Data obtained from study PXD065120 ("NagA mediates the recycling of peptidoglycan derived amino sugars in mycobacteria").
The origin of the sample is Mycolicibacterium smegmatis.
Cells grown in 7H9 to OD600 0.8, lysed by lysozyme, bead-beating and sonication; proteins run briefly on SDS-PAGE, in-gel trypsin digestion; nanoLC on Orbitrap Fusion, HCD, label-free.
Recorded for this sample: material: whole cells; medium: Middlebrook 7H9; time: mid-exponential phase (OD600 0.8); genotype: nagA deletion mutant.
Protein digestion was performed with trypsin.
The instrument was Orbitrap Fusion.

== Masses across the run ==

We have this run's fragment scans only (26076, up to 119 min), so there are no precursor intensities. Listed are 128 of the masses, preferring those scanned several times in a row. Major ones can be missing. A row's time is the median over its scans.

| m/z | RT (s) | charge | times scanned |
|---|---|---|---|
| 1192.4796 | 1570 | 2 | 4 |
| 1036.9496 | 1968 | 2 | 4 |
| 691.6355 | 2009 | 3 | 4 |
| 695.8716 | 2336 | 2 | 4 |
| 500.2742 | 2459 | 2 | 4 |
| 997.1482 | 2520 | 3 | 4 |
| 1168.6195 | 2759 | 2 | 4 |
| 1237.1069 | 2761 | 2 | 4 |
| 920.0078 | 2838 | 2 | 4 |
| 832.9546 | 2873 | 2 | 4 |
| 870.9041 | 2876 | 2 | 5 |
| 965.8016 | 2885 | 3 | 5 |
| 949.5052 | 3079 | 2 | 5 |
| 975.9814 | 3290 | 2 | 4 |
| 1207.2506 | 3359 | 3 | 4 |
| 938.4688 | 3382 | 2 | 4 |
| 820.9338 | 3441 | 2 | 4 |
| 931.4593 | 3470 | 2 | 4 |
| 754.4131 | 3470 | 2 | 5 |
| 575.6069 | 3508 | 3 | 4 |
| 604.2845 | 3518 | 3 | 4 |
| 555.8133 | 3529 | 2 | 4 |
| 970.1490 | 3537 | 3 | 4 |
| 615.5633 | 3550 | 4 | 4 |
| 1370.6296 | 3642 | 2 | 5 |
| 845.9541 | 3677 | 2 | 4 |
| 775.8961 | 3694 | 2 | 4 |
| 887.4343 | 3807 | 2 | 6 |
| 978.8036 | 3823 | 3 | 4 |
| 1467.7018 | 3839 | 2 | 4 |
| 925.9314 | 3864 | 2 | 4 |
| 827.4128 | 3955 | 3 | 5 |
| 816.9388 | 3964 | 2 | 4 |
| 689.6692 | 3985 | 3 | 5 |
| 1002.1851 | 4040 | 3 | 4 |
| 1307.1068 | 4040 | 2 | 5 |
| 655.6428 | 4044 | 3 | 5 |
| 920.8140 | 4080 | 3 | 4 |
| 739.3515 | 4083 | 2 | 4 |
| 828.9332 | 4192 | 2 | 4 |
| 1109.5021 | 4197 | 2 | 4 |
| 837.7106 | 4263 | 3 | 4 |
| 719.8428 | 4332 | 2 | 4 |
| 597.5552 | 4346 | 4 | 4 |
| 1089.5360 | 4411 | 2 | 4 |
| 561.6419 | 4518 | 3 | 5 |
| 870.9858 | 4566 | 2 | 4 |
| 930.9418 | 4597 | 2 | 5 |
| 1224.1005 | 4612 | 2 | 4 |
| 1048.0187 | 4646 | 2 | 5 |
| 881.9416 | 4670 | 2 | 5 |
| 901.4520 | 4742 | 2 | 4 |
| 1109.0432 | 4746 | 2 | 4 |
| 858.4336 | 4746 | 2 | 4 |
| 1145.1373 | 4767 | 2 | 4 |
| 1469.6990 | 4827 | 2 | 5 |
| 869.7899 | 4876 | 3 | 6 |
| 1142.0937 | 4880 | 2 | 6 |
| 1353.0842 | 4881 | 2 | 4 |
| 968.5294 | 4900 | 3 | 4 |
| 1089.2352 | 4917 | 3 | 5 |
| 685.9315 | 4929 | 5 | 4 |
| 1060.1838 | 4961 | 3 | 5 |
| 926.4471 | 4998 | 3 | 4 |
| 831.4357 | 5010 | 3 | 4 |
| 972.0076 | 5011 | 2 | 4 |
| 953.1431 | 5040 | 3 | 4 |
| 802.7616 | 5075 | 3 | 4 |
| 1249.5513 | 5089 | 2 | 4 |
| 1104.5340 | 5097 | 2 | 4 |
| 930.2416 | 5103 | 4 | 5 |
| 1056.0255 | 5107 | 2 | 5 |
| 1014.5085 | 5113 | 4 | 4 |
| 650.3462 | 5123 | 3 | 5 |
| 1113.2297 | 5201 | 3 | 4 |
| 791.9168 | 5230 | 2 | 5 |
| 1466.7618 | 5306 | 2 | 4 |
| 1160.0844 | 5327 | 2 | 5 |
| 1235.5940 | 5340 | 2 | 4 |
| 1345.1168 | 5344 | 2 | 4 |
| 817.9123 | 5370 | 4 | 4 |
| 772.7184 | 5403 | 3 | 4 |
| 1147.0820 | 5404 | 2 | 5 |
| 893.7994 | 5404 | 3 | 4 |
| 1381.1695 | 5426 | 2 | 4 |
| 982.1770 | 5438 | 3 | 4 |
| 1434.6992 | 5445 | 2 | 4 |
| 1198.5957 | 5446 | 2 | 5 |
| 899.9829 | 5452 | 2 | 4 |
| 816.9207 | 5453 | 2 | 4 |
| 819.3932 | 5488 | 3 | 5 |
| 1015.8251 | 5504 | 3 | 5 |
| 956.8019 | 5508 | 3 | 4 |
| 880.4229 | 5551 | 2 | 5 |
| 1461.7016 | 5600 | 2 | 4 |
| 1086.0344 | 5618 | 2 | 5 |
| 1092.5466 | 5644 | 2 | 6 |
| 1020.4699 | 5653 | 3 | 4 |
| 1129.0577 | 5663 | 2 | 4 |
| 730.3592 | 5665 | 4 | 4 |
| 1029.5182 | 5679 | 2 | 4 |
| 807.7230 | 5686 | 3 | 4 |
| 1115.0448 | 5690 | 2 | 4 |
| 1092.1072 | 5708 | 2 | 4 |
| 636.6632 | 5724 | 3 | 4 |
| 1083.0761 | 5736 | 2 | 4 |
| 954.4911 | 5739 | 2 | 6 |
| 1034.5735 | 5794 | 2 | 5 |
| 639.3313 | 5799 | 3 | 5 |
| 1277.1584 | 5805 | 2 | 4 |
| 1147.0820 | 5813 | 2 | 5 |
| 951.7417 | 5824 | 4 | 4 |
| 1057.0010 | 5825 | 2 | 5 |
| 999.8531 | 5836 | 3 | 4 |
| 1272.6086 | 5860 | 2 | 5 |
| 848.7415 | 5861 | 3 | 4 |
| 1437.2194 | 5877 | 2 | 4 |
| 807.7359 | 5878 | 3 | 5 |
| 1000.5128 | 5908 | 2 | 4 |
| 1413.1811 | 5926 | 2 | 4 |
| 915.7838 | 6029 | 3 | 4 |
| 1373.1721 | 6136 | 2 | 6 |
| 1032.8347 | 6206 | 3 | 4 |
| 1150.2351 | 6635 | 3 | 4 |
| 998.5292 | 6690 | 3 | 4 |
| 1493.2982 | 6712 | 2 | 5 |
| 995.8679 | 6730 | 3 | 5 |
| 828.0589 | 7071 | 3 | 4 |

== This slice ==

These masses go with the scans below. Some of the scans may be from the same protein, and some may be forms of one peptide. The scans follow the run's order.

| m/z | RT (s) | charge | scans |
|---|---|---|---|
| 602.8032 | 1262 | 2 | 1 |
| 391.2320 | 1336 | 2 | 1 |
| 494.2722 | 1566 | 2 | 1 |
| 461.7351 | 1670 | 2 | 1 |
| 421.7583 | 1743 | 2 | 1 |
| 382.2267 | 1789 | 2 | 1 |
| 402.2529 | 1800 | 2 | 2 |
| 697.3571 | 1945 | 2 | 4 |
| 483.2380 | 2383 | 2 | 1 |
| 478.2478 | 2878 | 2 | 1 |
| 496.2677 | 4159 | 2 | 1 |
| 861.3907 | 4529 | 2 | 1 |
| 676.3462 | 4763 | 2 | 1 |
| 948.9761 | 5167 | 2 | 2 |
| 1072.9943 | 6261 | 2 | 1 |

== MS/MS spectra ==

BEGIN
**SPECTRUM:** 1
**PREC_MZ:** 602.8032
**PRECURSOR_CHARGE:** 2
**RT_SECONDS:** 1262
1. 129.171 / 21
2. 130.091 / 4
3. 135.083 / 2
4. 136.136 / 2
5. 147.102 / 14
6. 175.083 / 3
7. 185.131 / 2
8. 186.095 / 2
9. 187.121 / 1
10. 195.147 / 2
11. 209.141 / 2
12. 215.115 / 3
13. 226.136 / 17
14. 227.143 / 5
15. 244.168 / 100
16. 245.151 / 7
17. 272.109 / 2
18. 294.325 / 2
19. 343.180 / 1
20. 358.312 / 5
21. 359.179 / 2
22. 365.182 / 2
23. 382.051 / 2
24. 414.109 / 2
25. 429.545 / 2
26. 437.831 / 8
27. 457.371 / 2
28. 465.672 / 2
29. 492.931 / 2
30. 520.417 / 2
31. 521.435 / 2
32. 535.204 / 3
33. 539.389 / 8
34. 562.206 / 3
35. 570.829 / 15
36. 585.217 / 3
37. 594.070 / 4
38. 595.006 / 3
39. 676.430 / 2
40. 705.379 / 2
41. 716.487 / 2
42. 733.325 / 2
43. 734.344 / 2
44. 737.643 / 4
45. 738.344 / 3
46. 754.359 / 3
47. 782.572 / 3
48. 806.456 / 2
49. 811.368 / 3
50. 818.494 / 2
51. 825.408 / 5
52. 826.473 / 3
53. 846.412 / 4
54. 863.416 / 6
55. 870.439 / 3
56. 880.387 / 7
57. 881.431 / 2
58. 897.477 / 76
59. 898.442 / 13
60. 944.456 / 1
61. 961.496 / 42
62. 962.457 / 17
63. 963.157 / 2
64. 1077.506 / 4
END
What it could be:
1) RAM[Oxidation]ETAGLDPK (90%)
Source protein: 3-oxoacyl-(Acyl-carrier-protein) synthase 1 KasA (kasA, I7FPP0)
Marked peaks: [(244.168, "y(2)"), (359.179, "y(3)"), (733.325, "b(7)"), (846.412, "b(8)"), (130.091, "y(1)-NH3"), (227.143, "y(2)-NH3")]

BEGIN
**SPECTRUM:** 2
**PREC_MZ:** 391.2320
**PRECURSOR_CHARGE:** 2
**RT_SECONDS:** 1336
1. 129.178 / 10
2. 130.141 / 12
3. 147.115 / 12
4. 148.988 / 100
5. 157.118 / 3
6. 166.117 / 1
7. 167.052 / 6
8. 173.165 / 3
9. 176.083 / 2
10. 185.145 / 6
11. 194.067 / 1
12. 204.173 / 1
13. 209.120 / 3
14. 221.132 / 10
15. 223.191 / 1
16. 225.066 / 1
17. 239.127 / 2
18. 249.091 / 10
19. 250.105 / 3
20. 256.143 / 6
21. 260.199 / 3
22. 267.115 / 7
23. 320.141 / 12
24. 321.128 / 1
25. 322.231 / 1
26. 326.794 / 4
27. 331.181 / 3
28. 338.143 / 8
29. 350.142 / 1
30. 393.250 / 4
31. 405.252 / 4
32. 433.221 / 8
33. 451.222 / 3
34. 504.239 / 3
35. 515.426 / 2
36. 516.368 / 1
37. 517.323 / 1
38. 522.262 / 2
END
What it could be:
1) EHALAIK (99%)
Source protein: UPF0336 protein MSMEG_1340 (MSMEG_1340, A0QS40)
Marked peaks: [(147.115, "y(1)"), (260.199, "y(2)"), (267.115, "b(2)"), (338.143, "b(3)"), (451.222, "b(4)"), (522.262, "b(5)"), (249.091, "b(2)-H2O"), (320.141, "b(3)-H2O"), (433.221, "b(4)-H2O"), (504.239, "b(5)-H2O")]

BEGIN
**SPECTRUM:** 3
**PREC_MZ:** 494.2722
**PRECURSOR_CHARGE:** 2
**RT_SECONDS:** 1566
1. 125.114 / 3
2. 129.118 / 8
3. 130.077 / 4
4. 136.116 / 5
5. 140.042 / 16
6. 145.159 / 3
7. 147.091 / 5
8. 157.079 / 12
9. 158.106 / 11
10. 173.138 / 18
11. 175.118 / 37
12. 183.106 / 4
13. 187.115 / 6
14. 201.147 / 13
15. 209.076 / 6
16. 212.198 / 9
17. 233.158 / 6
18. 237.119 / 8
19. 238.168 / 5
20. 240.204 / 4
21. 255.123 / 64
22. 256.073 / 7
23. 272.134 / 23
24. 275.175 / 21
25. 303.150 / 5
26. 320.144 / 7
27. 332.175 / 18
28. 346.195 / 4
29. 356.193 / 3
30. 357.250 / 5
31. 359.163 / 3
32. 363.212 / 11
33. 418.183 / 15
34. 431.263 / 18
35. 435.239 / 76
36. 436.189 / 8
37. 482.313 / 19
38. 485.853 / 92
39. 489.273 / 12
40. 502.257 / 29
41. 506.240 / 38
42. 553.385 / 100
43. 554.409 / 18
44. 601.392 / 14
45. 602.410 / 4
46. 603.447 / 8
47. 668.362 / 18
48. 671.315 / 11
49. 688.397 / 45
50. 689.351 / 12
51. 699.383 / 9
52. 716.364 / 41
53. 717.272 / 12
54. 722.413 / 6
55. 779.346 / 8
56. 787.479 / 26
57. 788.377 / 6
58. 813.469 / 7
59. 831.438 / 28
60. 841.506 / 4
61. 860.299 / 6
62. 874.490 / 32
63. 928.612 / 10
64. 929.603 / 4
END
What it could be:
1) RYDAPIPR (99%)
Source protein: Secretory lipase (MSMEI_2321, I7G6E2)
Marked peaks: [(175.118, "y(1)"), (482.313, "y(4)"), (668.362, "y(6)"), (831.438, "y(7)"), (506.240, "b(4)"), (716.364, "b(6)"), (303.150, "b(2)-NH3"), (418.183, "b(3)-NH3"), (129.118, "a(1)")]

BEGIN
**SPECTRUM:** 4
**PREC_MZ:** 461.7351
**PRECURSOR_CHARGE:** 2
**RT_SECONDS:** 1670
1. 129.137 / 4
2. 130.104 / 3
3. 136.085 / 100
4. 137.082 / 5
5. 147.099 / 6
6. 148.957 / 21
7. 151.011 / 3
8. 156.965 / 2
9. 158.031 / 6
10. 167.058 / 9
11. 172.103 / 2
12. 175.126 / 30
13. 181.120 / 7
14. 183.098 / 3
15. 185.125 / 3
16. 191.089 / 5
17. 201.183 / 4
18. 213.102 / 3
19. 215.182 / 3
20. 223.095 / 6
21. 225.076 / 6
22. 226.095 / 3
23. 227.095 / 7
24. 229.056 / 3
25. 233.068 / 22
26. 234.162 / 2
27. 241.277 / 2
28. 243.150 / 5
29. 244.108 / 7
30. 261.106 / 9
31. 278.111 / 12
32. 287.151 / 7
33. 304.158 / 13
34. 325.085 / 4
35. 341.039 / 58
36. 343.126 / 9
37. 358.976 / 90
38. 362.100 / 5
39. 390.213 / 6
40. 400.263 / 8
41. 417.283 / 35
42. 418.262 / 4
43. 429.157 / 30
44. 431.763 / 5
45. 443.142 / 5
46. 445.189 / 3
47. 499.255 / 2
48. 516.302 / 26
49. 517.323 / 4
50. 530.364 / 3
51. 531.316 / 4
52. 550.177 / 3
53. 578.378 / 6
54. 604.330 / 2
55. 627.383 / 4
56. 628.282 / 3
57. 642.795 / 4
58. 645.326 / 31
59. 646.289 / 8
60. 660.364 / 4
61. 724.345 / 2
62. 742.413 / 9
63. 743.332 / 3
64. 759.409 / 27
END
What it could be:
1) YNEVLER (90%)
Source protein: L-threonine dehydratase (ilvA, I7FDH8)
Marked peaks: [(304.158, "y(2)"), (516.302, "y(4)"), (759.409, "y(6)"), (278.111, "b(2)")]

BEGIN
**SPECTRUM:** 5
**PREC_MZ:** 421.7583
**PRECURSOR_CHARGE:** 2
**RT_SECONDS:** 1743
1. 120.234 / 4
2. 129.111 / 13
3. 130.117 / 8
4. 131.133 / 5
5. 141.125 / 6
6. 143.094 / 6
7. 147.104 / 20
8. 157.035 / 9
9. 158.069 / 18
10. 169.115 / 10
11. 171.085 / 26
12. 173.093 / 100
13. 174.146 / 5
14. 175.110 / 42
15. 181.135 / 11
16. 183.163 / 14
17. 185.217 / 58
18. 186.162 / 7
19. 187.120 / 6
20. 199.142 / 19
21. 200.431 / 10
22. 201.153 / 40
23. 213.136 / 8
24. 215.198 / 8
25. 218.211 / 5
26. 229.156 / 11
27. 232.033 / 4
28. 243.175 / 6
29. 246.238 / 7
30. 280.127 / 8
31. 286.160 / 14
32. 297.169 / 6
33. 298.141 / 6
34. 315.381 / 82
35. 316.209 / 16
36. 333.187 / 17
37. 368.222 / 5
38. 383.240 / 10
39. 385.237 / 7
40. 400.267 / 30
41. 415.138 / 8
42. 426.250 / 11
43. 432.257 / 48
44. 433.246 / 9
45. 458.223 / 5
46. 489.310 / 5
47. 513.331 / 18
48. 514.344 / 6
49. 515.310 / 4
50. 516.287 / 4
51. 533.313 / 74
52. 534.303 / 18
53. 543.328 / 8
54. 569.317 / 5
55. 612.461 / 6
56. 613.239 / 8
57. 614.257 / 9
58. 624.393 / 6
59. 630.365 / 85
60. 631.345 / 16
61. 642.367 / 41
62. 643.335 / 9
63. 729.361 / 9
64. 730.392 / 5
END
What it could be:
1) VIPTVSAR (99%)
Source protein: Long-chain-fatty-acid--CoA ligase FadD13 (MSMEI_0128, I7G2I8)
Marked peaks: [(333.187, "y(3)"), (432.257, "y(4)"), (533.313, "y(5)"), (630.365, "y(6)"), (515.310, "y(5)-H2O"), (516.287, "y(5)-NH3"), (129.111, "immonium R")]

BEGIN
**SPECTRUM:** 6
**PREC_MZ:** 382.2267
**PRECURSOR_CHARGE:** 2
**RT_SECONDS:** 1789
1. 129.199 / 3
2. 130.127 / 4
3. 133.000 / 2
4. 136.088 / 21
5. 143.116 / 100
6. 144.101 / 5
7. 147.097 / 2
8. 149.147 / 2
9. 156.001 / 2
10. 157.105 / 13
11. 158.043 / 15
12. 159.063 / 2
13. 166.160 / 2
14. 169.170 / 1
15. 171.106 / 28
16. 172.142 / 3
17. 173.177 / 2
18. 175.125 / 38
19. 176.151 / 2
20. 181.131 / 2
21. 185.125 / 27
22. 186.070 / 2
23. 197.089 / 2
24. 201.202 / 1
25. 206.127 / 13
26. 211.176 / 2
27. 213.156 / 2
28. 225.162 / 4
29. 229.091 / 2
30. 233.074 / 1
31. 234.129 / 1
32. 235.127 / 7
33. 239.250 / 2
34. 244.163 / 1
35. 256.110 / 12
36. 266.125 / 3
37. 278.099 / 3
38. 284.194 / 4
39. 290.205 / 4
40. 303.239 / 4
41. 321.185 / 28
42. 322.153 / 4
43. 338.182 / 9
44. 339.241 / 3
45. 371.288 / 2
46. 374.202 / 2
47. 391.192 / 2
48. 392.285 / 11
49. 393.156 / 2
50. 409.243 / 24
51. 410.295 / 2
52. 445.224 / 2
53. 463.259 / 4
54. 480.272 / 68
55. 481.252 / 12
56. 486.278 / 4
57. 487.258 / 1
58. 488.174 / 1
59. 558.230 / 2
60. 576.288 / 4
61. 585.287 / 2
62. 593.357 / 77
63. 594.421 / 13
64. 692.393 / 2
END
What it could be:
1) AVLAAYR (98%)
Source protein: UDP-galactopyranose mutase (glf, I7GAR6)
Marked peaks: [(175.125, "y(1)"), (338.182, "y(2)"), (480.272, "y(4)"), (593.357, "y(5)"), (692.393, "y(6)"), (171.106, "b(2)"), (284.194, "b(3)"), (157.105, "y(1)-H2O"), (143.116, "a(2)"), (185.125, "int. LA"), (213.156, "int. VL")]

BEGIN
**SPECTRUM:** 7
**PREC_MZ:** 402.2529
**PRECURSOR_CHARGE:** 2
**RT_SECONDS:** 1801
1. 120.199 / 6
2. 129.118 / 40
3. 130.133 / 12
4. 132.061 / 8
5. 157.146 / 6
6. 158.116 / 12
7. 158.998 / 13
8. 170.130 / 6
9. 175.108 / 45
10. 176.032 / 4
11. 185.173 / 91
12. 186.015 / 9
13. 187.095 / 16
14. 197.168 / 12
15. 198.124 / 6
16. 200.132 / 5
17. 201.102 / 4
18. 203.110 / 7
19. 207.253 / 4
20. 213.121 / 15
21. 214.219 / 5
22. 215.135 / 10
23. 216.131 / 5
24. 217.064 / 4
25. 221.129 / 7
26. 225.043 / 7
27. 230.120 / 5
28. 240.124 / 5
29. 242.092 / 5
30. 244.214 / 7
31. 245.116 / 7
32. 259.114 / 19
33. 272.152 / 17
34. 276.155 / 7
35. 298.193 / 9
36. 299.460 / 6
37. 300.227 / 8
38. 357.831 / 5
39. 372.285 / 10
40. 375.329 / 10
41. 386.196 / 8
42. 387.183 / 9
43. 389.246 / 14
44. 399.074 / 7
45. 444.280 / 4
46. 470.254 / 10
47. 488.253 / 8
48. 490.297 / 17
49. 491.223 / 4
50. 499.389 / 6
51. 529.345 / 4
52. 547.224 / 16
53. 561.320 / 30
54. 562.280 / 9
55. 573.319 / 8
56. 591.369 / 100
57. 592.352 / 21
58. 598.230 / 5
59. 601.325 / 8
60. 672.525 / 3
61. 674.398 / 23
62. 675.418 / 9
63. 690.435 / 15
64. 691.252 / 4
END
What it could be:
1) LVTTLTR (99%)
Source protein: Polyketide synthase PKS13 (pks13, I7FMV0)
Marked peaks: [(389.246, "y(3)"), (490.297, "y(4)"), (591.369, "y(5)"), (690.435, "y(6)"), (573.319, "y(5)-H2O")]

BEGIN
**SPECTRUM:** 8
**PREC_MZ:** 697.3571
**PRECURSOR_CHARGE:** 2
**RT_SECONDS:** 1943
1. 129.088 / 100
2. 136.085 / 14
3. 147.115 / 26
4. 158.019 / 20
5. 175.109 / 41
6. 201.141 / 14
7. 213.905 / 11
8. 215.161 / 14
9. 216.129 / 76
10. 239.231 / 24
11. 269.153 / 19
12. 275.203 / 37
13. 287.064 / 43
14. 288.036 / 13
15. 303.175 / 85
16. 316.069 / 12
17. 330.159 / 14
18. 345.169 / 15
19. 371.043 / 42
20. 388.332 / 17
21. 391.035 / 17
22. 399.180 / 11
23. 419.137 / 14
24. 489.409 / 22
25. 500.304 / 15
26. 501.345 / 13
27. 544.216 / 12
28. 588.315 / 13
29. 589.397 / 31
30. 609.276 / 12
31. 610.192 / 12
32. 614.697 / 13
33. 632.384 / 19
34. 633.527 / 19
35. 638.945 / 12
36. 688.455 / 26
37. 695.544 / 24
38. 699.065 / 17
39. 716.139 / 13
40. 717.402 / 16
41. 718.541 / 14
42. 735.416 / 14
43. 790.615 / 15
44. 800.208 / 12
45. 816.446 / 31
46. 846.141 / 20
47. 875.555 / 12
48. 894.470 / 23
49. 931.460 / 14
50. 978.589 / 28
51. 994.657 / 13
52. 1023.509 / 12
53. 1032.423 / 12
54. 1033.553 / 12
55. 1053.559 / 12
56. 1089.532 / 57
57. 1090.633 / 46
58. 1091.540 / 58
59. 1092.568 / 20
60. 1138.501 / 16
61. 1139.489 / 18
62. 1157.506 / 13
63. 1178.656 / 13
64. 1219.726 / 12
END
What it could be:
1) VRDEYVLTDAGR (90%)
Source protein: Transcriptional regulator family protein (MSMEG_3013, A0QWP3)
Marked peaks: [(303.175, "y(3)"), (894.470, "y(8)"), (1023.509, "y(9)"), (1091.540, "b(9)")]

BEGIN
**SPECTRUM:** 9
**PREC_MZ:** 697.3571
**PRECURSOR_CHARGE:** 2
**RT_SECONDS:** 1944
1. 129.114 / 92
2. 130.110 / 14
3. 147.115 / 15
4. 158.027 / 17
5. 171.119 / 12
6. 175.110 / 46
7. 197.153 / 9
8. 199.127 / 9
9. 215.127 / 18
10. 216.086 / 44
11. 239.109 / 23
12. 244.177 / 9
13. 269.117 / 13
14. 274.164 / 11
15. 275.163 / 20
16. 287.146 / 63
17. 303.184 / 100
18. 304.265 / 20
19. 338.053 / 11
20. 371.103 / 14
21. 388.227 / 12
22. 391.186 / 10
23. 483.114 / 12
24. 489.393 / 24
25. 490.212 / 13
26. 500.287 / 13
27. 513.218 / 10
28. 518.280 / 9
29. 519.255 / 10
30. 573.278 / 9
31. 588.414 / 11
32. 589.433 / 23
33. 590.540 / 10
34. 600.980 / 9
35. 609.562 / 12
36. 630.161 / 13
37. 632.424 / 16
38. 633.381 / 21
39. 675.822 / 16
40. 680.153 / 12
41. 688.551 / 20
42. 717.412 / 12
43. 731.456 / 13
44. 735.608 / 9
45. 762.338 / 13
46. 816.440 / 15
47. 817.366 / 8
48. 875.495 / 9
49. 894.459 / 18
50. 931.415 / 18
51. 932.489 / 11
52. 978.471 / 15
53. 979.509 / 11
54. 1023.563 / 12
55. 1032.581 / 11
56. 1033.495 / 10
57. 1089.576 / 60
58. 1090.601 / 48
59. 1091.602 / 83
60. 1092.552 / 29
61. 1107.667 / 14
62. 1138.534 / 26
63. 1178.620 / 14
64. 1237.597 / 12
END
What it could be:
1) VRDEYVLTDAGR (90%)
Source protein: Transcriptional regulator family protein (MSMEG_3013, A0QWP3)
Marked peaks: [(303.184, "y(3)"), (519.255, "y(5)"), (894.459, "y(8)"), (1138.534, "y(10)"), (875.495, "b(7)"), (573.278, "b(10)-NH3++"), (129.114, "immonium R")]

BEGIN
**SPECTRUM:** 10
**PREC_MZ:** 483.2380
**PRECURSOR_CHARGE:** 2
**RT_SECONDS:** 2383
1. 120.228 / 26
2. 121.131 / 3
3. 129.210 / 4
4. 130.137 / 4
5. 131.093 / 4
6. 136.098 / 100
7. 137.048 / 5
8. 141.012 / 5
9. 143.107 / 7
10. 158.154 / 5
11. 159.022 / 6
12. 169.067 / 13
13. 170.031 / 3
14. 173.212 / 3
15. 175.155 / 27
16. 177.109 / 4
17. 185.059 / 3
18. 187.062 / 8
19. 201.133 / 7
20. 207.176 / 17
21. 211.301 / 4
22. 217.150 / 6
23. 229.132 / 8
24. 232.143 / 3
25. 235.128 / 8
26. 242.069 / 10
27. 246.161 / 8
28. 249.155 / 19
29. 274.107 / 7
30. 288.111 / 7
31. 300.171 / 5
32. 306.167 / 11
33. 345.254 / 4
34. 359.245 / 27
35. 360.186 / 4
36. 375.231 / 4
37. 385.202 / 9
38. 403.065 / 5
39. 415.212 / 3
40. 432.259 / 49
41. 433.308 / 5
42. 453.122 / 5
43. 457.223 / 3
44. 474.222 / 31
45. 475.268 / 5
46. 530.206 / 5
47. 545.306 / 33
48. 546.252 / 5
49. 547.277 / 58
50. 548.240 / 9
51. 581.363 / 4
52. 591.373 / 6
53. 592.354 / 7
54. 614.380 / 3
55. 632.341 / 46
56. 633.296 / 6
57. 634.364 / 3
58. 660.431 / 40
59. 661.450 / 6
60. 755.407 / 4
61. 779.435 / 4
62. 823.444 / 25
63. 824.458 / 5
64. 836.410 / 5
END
What it could be:
1) EGFSADLAR (99%)
Source protein: Glutamate decarboxylase (gadB, I7G5Y1)
Marked peaks: [(246.161, "y(2)"), (359.245, "y(3)"), (545.306, "y(5)"), (632.341, "y(6)"), (779.435, "y(7)"), (836.410, "y(8)"), (229.132, "y(2)-NH3"), (457.223, "y(4)-NH3"), (169.067, "b(2)-H2O"), (474.222, "precursor-H2O++"), (274.107, "int. SAD")]

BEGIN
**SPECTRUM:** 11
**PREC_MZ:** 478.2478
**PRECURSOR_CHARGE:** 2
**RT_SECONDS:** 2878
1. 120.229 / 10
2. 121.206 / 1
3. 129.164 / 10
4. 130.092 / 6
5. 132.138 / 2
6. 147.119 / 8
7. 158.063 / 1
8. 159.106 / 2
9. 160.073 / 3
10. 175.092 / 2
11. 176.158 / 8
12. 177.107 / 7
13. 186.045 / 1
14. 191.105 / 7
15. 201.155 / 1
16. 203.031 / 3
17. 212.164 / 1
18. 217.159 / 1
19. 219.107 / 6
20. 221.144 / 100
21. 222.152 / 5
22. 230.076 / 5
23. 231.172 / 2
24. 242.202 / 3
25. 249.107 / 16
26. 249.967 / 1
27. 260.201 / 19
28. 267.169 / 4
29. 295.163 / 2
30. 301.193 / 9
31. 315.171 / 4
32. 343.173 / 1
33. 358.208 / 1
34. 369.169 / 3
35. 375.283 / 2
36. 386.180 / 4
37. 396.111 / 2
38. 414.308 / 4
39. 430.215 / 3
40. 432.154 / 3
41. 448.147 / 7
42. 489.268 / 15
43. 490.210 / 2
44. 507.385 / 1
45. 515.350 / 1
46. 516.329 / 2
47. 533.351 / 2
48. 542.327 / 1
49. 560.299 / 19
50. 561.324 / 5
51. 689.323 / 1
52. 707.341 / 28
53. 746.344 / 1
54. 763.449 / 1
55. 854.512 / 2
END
What it could be:
1) TFFAGGDLK (90%)
Source protein: 3-hydroxyacyl-CoA dehydrogenase (MSMEG_5720, A0R465)
Marked peaks: [(260.201, "y(2)"), (489.268, "y(5)"), (560.299, "y(6)"), (358.208, "y(3)-NH3")]

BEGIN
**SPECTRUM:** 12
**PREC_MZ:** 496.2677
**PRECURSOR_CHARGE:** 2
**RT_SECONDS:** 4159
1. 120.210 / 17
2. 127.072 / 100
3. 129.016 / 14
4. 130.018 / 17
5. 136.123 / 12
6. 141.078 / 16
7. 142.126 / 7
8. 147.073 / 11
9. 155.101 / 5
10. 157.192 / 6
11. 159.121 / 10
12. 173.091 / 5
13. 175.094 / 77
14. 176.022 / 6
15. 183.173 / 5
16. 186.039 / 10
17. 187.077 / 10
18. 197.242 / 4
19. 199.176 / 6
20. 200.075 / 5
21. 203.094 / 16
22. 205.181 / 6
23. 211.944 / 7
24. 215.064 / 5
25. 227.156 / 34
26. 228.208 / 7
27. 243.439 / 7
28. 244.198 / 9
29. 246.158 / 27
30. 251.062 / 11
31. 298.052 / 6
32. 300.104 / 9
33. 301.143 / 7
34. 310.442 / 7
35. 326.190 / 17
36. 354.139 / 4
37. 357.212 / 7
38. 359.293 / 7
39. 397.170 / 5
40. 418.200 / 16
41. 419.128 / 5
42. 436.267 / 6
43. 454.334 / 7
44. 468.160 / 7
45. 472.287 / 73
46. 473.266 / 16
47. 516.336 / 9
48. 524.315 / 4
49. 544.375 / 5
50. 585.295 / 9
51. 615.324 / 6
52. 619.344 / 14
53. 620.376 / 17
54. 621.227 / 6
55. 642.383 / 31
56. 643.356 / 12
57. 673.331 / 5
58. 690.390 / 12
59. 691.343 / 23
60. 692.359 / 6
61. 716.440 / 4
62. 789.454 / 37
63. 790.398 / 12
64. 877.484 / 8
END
What it could be:
1) AMFGLPEVK (90%)
Source protein: Probable enoyl-CoA hydratase EchA17 (MSMEI_5063, I7G713)
Marked peaks: [(472.287, "y(4)"), (642.383, "y(6)"), (789.454, "y(7)"), (357.212, "y(3)-H2O"), (175.094, "a(2)")]

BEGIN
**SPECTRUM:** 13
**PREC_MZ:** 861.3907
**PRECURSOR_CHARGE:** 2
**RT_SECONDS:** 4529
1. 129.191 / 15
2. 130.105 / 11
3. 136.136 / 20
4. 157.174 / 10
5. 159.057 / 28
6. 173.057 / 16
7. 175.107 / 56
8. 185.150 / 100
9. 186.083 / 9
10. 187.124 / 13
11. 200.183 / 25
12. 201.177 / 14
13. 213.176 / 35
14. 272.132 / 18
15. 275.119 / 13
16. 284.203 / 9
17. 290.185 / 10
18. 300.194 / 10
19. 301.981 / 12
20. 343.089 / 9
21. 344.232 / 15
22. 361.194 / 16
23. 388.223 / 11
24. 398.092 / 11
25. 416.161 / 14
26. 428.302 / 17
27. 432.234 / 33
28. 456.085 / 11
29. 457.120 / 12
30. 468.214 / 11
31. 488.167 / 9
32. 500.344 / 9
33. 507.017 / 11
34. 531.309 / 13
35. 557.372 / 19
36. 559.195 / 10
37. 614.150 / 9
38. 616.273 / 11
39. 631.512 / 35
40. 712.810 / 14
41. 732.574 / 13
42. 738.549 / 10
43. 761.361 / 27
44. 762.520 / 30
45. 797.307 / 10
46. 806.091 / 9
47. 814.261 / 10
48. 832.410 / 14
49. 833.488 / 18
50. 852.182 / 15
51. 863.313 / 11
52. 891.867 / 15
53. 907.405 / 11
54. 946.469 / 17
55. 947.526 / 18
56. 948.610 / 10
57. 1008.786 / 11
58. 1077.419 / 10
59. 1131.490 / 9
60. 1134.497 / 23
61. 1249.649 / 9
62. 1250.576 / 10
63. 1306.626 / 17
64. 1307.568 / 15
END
What it could be:
1) WLAEHYDEM[Oxidation]VAWR (90%)
Source protein: Amidohydrolase (MSMEG_1703, A0QT41)
Marked peaks: [(361.194, "y(2)"), (432.234, "y(3)"), (531.309, "y(4)")]

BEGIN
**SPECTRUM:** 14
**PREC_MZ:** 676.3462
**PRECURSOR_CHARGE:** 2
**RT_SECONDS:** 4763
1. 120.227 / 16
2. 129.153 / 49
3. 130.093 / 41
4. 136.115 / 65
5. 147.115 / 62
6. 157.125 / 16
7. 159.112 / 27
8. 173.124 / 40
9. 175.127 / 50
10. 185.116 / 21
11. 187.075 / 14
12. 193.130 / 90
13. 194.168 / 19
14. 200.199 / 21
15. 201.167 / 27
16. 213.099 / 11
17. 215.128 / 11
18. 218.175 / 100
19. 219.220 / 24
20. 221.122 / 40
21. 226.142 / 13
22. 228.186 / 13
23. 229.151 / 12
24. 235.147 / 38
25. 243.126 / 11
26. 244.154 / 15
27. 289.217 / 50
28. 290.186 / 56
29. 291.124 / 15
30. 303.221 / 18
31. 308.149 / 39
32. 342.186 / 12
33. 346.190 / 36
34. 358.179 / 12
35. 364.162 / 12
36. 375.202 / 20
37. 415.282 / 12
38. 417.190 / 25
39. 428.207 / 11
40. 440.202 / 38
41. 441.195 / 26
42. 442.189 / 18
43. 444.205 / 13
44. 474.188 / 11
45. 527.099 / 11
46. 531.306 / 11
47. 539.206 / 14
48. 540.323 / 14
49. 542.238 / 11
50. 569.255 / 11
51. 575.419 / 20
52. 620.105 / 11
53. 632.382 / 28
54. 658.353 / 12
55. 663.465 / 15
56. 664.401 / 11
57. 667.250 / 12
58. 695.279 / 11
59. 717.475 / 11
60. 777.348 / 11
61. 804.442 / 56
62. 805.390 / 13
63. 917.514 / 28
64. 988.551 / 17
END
What it could be:
1) DFTALGDTGVLSR (90%)
Source protein: PAS/PAC sensor protein (MSMEI_0527, I7FDL9)
Marked peaks: [(175.127, "y(1)"), (531.306, "y(5)"), (632.382, "y(6)"), (804.442, "y(8)"), (917.514, "y(9)"), (988.551, "y(10)"), (364.162, "b(3)"), (417.190, "b(4)-H2O")]

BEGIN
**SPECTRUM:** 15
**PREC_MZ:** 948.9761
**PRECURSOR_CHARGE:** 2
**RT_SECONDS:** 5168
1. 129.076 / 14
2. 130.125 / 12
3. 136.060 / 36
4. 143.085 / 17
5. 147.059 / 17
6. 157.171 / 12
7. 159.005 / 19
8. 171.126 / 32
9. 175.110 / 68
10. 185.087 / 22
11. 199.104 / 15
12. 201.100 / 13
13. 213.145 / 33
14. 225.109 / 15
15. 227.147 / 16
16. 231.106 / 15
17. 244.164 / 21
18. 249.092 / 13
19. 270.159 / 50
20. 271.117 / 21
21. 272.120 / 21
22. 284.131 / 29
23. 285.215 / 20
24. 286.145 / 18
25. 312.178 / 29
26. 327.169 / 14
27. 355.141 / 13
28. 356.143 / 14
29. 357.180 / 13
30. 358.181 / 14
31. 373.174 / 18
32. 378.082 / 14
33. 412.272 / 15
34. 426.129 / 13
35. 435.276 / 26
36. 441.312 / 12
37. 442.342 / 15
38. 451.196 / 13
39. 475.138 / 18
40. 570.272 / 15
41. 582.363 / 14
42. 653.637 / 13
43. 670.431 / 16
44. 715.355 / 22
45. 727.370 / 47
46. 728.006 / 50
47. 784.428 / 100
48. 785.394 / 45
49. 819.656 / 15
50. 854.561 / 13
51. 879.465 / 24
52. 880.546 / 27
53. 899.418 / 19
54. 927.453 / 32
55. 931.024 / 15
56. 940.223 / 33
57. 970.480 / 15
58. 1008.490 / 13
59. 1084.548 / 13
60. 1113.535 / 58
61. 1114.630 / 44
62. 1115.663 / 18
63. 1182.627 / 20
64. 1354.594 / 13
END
What it could be:
1) GGITDRDVLADYGEFLR (90%)
Source protein: Phosphomannomutase/phosphoglucomutase (MSMEG_1834, A0QTG6)
Marked peaks: [(435.276, "y(3)"), (784.428, "y(6)"), (899.418, "y(7)"), (970.480, "y(8)"), (1182.627, "y(10)"), (727.370, "y(12)++"), (715.355, "b(7)"), (927.453, "b(9)"), (1113.535, "b(11)")]

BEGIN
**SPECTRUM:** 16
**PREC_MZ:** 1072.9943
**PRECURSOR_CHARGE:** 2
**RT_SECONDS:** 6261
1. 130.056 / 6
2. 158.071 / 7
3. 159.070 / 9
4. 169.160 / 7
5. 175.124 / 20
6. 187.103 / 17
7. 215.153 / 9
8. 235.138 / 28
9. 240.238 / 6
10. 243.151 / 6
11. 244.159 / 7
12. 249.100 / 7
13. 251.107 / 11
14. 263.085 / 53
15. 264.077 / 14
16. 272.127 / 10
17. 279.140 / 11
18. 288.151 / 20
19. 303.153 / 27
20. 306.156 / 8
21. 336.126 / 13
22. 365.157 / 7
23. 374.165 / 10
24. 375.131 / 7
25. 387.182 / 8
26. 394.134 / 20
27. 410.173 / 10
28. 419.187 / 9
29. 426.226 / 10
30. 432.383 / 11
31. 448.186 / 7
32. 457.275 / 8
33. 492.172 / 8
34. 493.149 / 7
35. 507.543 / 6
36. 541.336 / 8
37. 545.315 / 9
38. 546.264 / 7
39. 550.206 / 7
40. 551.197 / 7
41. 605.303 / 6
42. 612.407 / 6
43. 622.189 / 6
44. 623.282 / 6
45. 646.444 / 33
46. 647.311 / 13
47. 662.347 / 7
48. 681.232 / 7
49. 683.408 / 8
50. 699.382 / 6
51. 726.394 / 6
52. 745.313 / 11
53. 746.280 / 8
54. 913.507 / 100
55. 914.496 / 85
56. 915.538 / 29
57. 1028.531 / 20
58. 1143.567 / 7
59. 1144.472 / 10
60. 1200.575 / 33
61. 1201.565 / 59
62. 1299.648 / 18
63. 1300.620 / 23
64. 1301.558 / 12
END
What it could be:
1) MMMFGTFVGDDPAVTLEGAR (90%)
Source protein: Valine--tRNA ligase (valS, I7G5N8)
Marked peaks: [(175.124, "y(1)"), (545.315, "y(5)"), (913.507, "y(9)"), (1028.531, "y(10)"), (1143.567, "y(11)"), (1200.575, "y(12)"), (1299.648, "y(13)"), (263.085, "b(2)"), (394.134, "b(3)"), (681.232, "b(6)-H2O"), (272.127, "int. VGD"), (419.187, "int. FVGD"), (914.496, "y(9) isotope")]

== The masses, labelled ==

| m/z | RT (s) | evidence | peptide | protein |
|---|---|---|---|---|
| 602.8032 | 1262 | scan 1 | RAM[Oxidation]ETAGLDPK | kasA |
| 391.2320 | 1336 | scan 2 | EHALAIK | UPF0336 protein MSMEG_1340 (A0QS40) |
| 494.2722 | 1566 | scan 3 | RYDAPIPR | Secretory lipase (I7G6E2) |
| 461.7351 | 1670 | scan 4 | YNEVLER | ilvA |
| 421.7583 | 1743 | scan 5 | VIPTVSAR | Long-chain-fatty-acid--CoA ligase FadD13 (I7G2I8) |
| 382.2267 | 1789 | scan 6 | AVLAAYR | glf |
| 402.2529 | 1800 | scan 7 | LVTTLTR | pks13 |
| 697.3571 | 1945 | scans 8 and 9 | VRDEYVLTDAGR | Transcriptional regulator family protein (A0QWP3) |
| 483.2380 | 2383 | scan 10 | EGFSADLAR | gadB |
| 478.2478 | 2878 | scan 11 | TFFAGGDLK | 3-hydroxyacyl-CoA dehydrogenase (A0R465) |
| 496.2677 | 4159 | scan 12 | AMFGLPEVK | Probable enoyl-CoA hydratase EchA17 (I7G713) |
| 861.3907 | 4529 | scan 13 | WLAEHYDEM[Oxidation]VAWR | Amidohydrolase (A0QT41) |
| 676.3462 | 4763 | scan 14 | DFTALGDTGVLSR | PAS/PAC sensor protein (I7FDL9) |
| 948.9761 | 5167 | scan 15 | GGITDRDVLADYGEFLR | Phosphomannomutase/phosphoglucomutase (A0QTG6) |
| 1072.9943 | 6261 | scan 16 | MMMFGTFVGDDPAVTLEGAR | valS |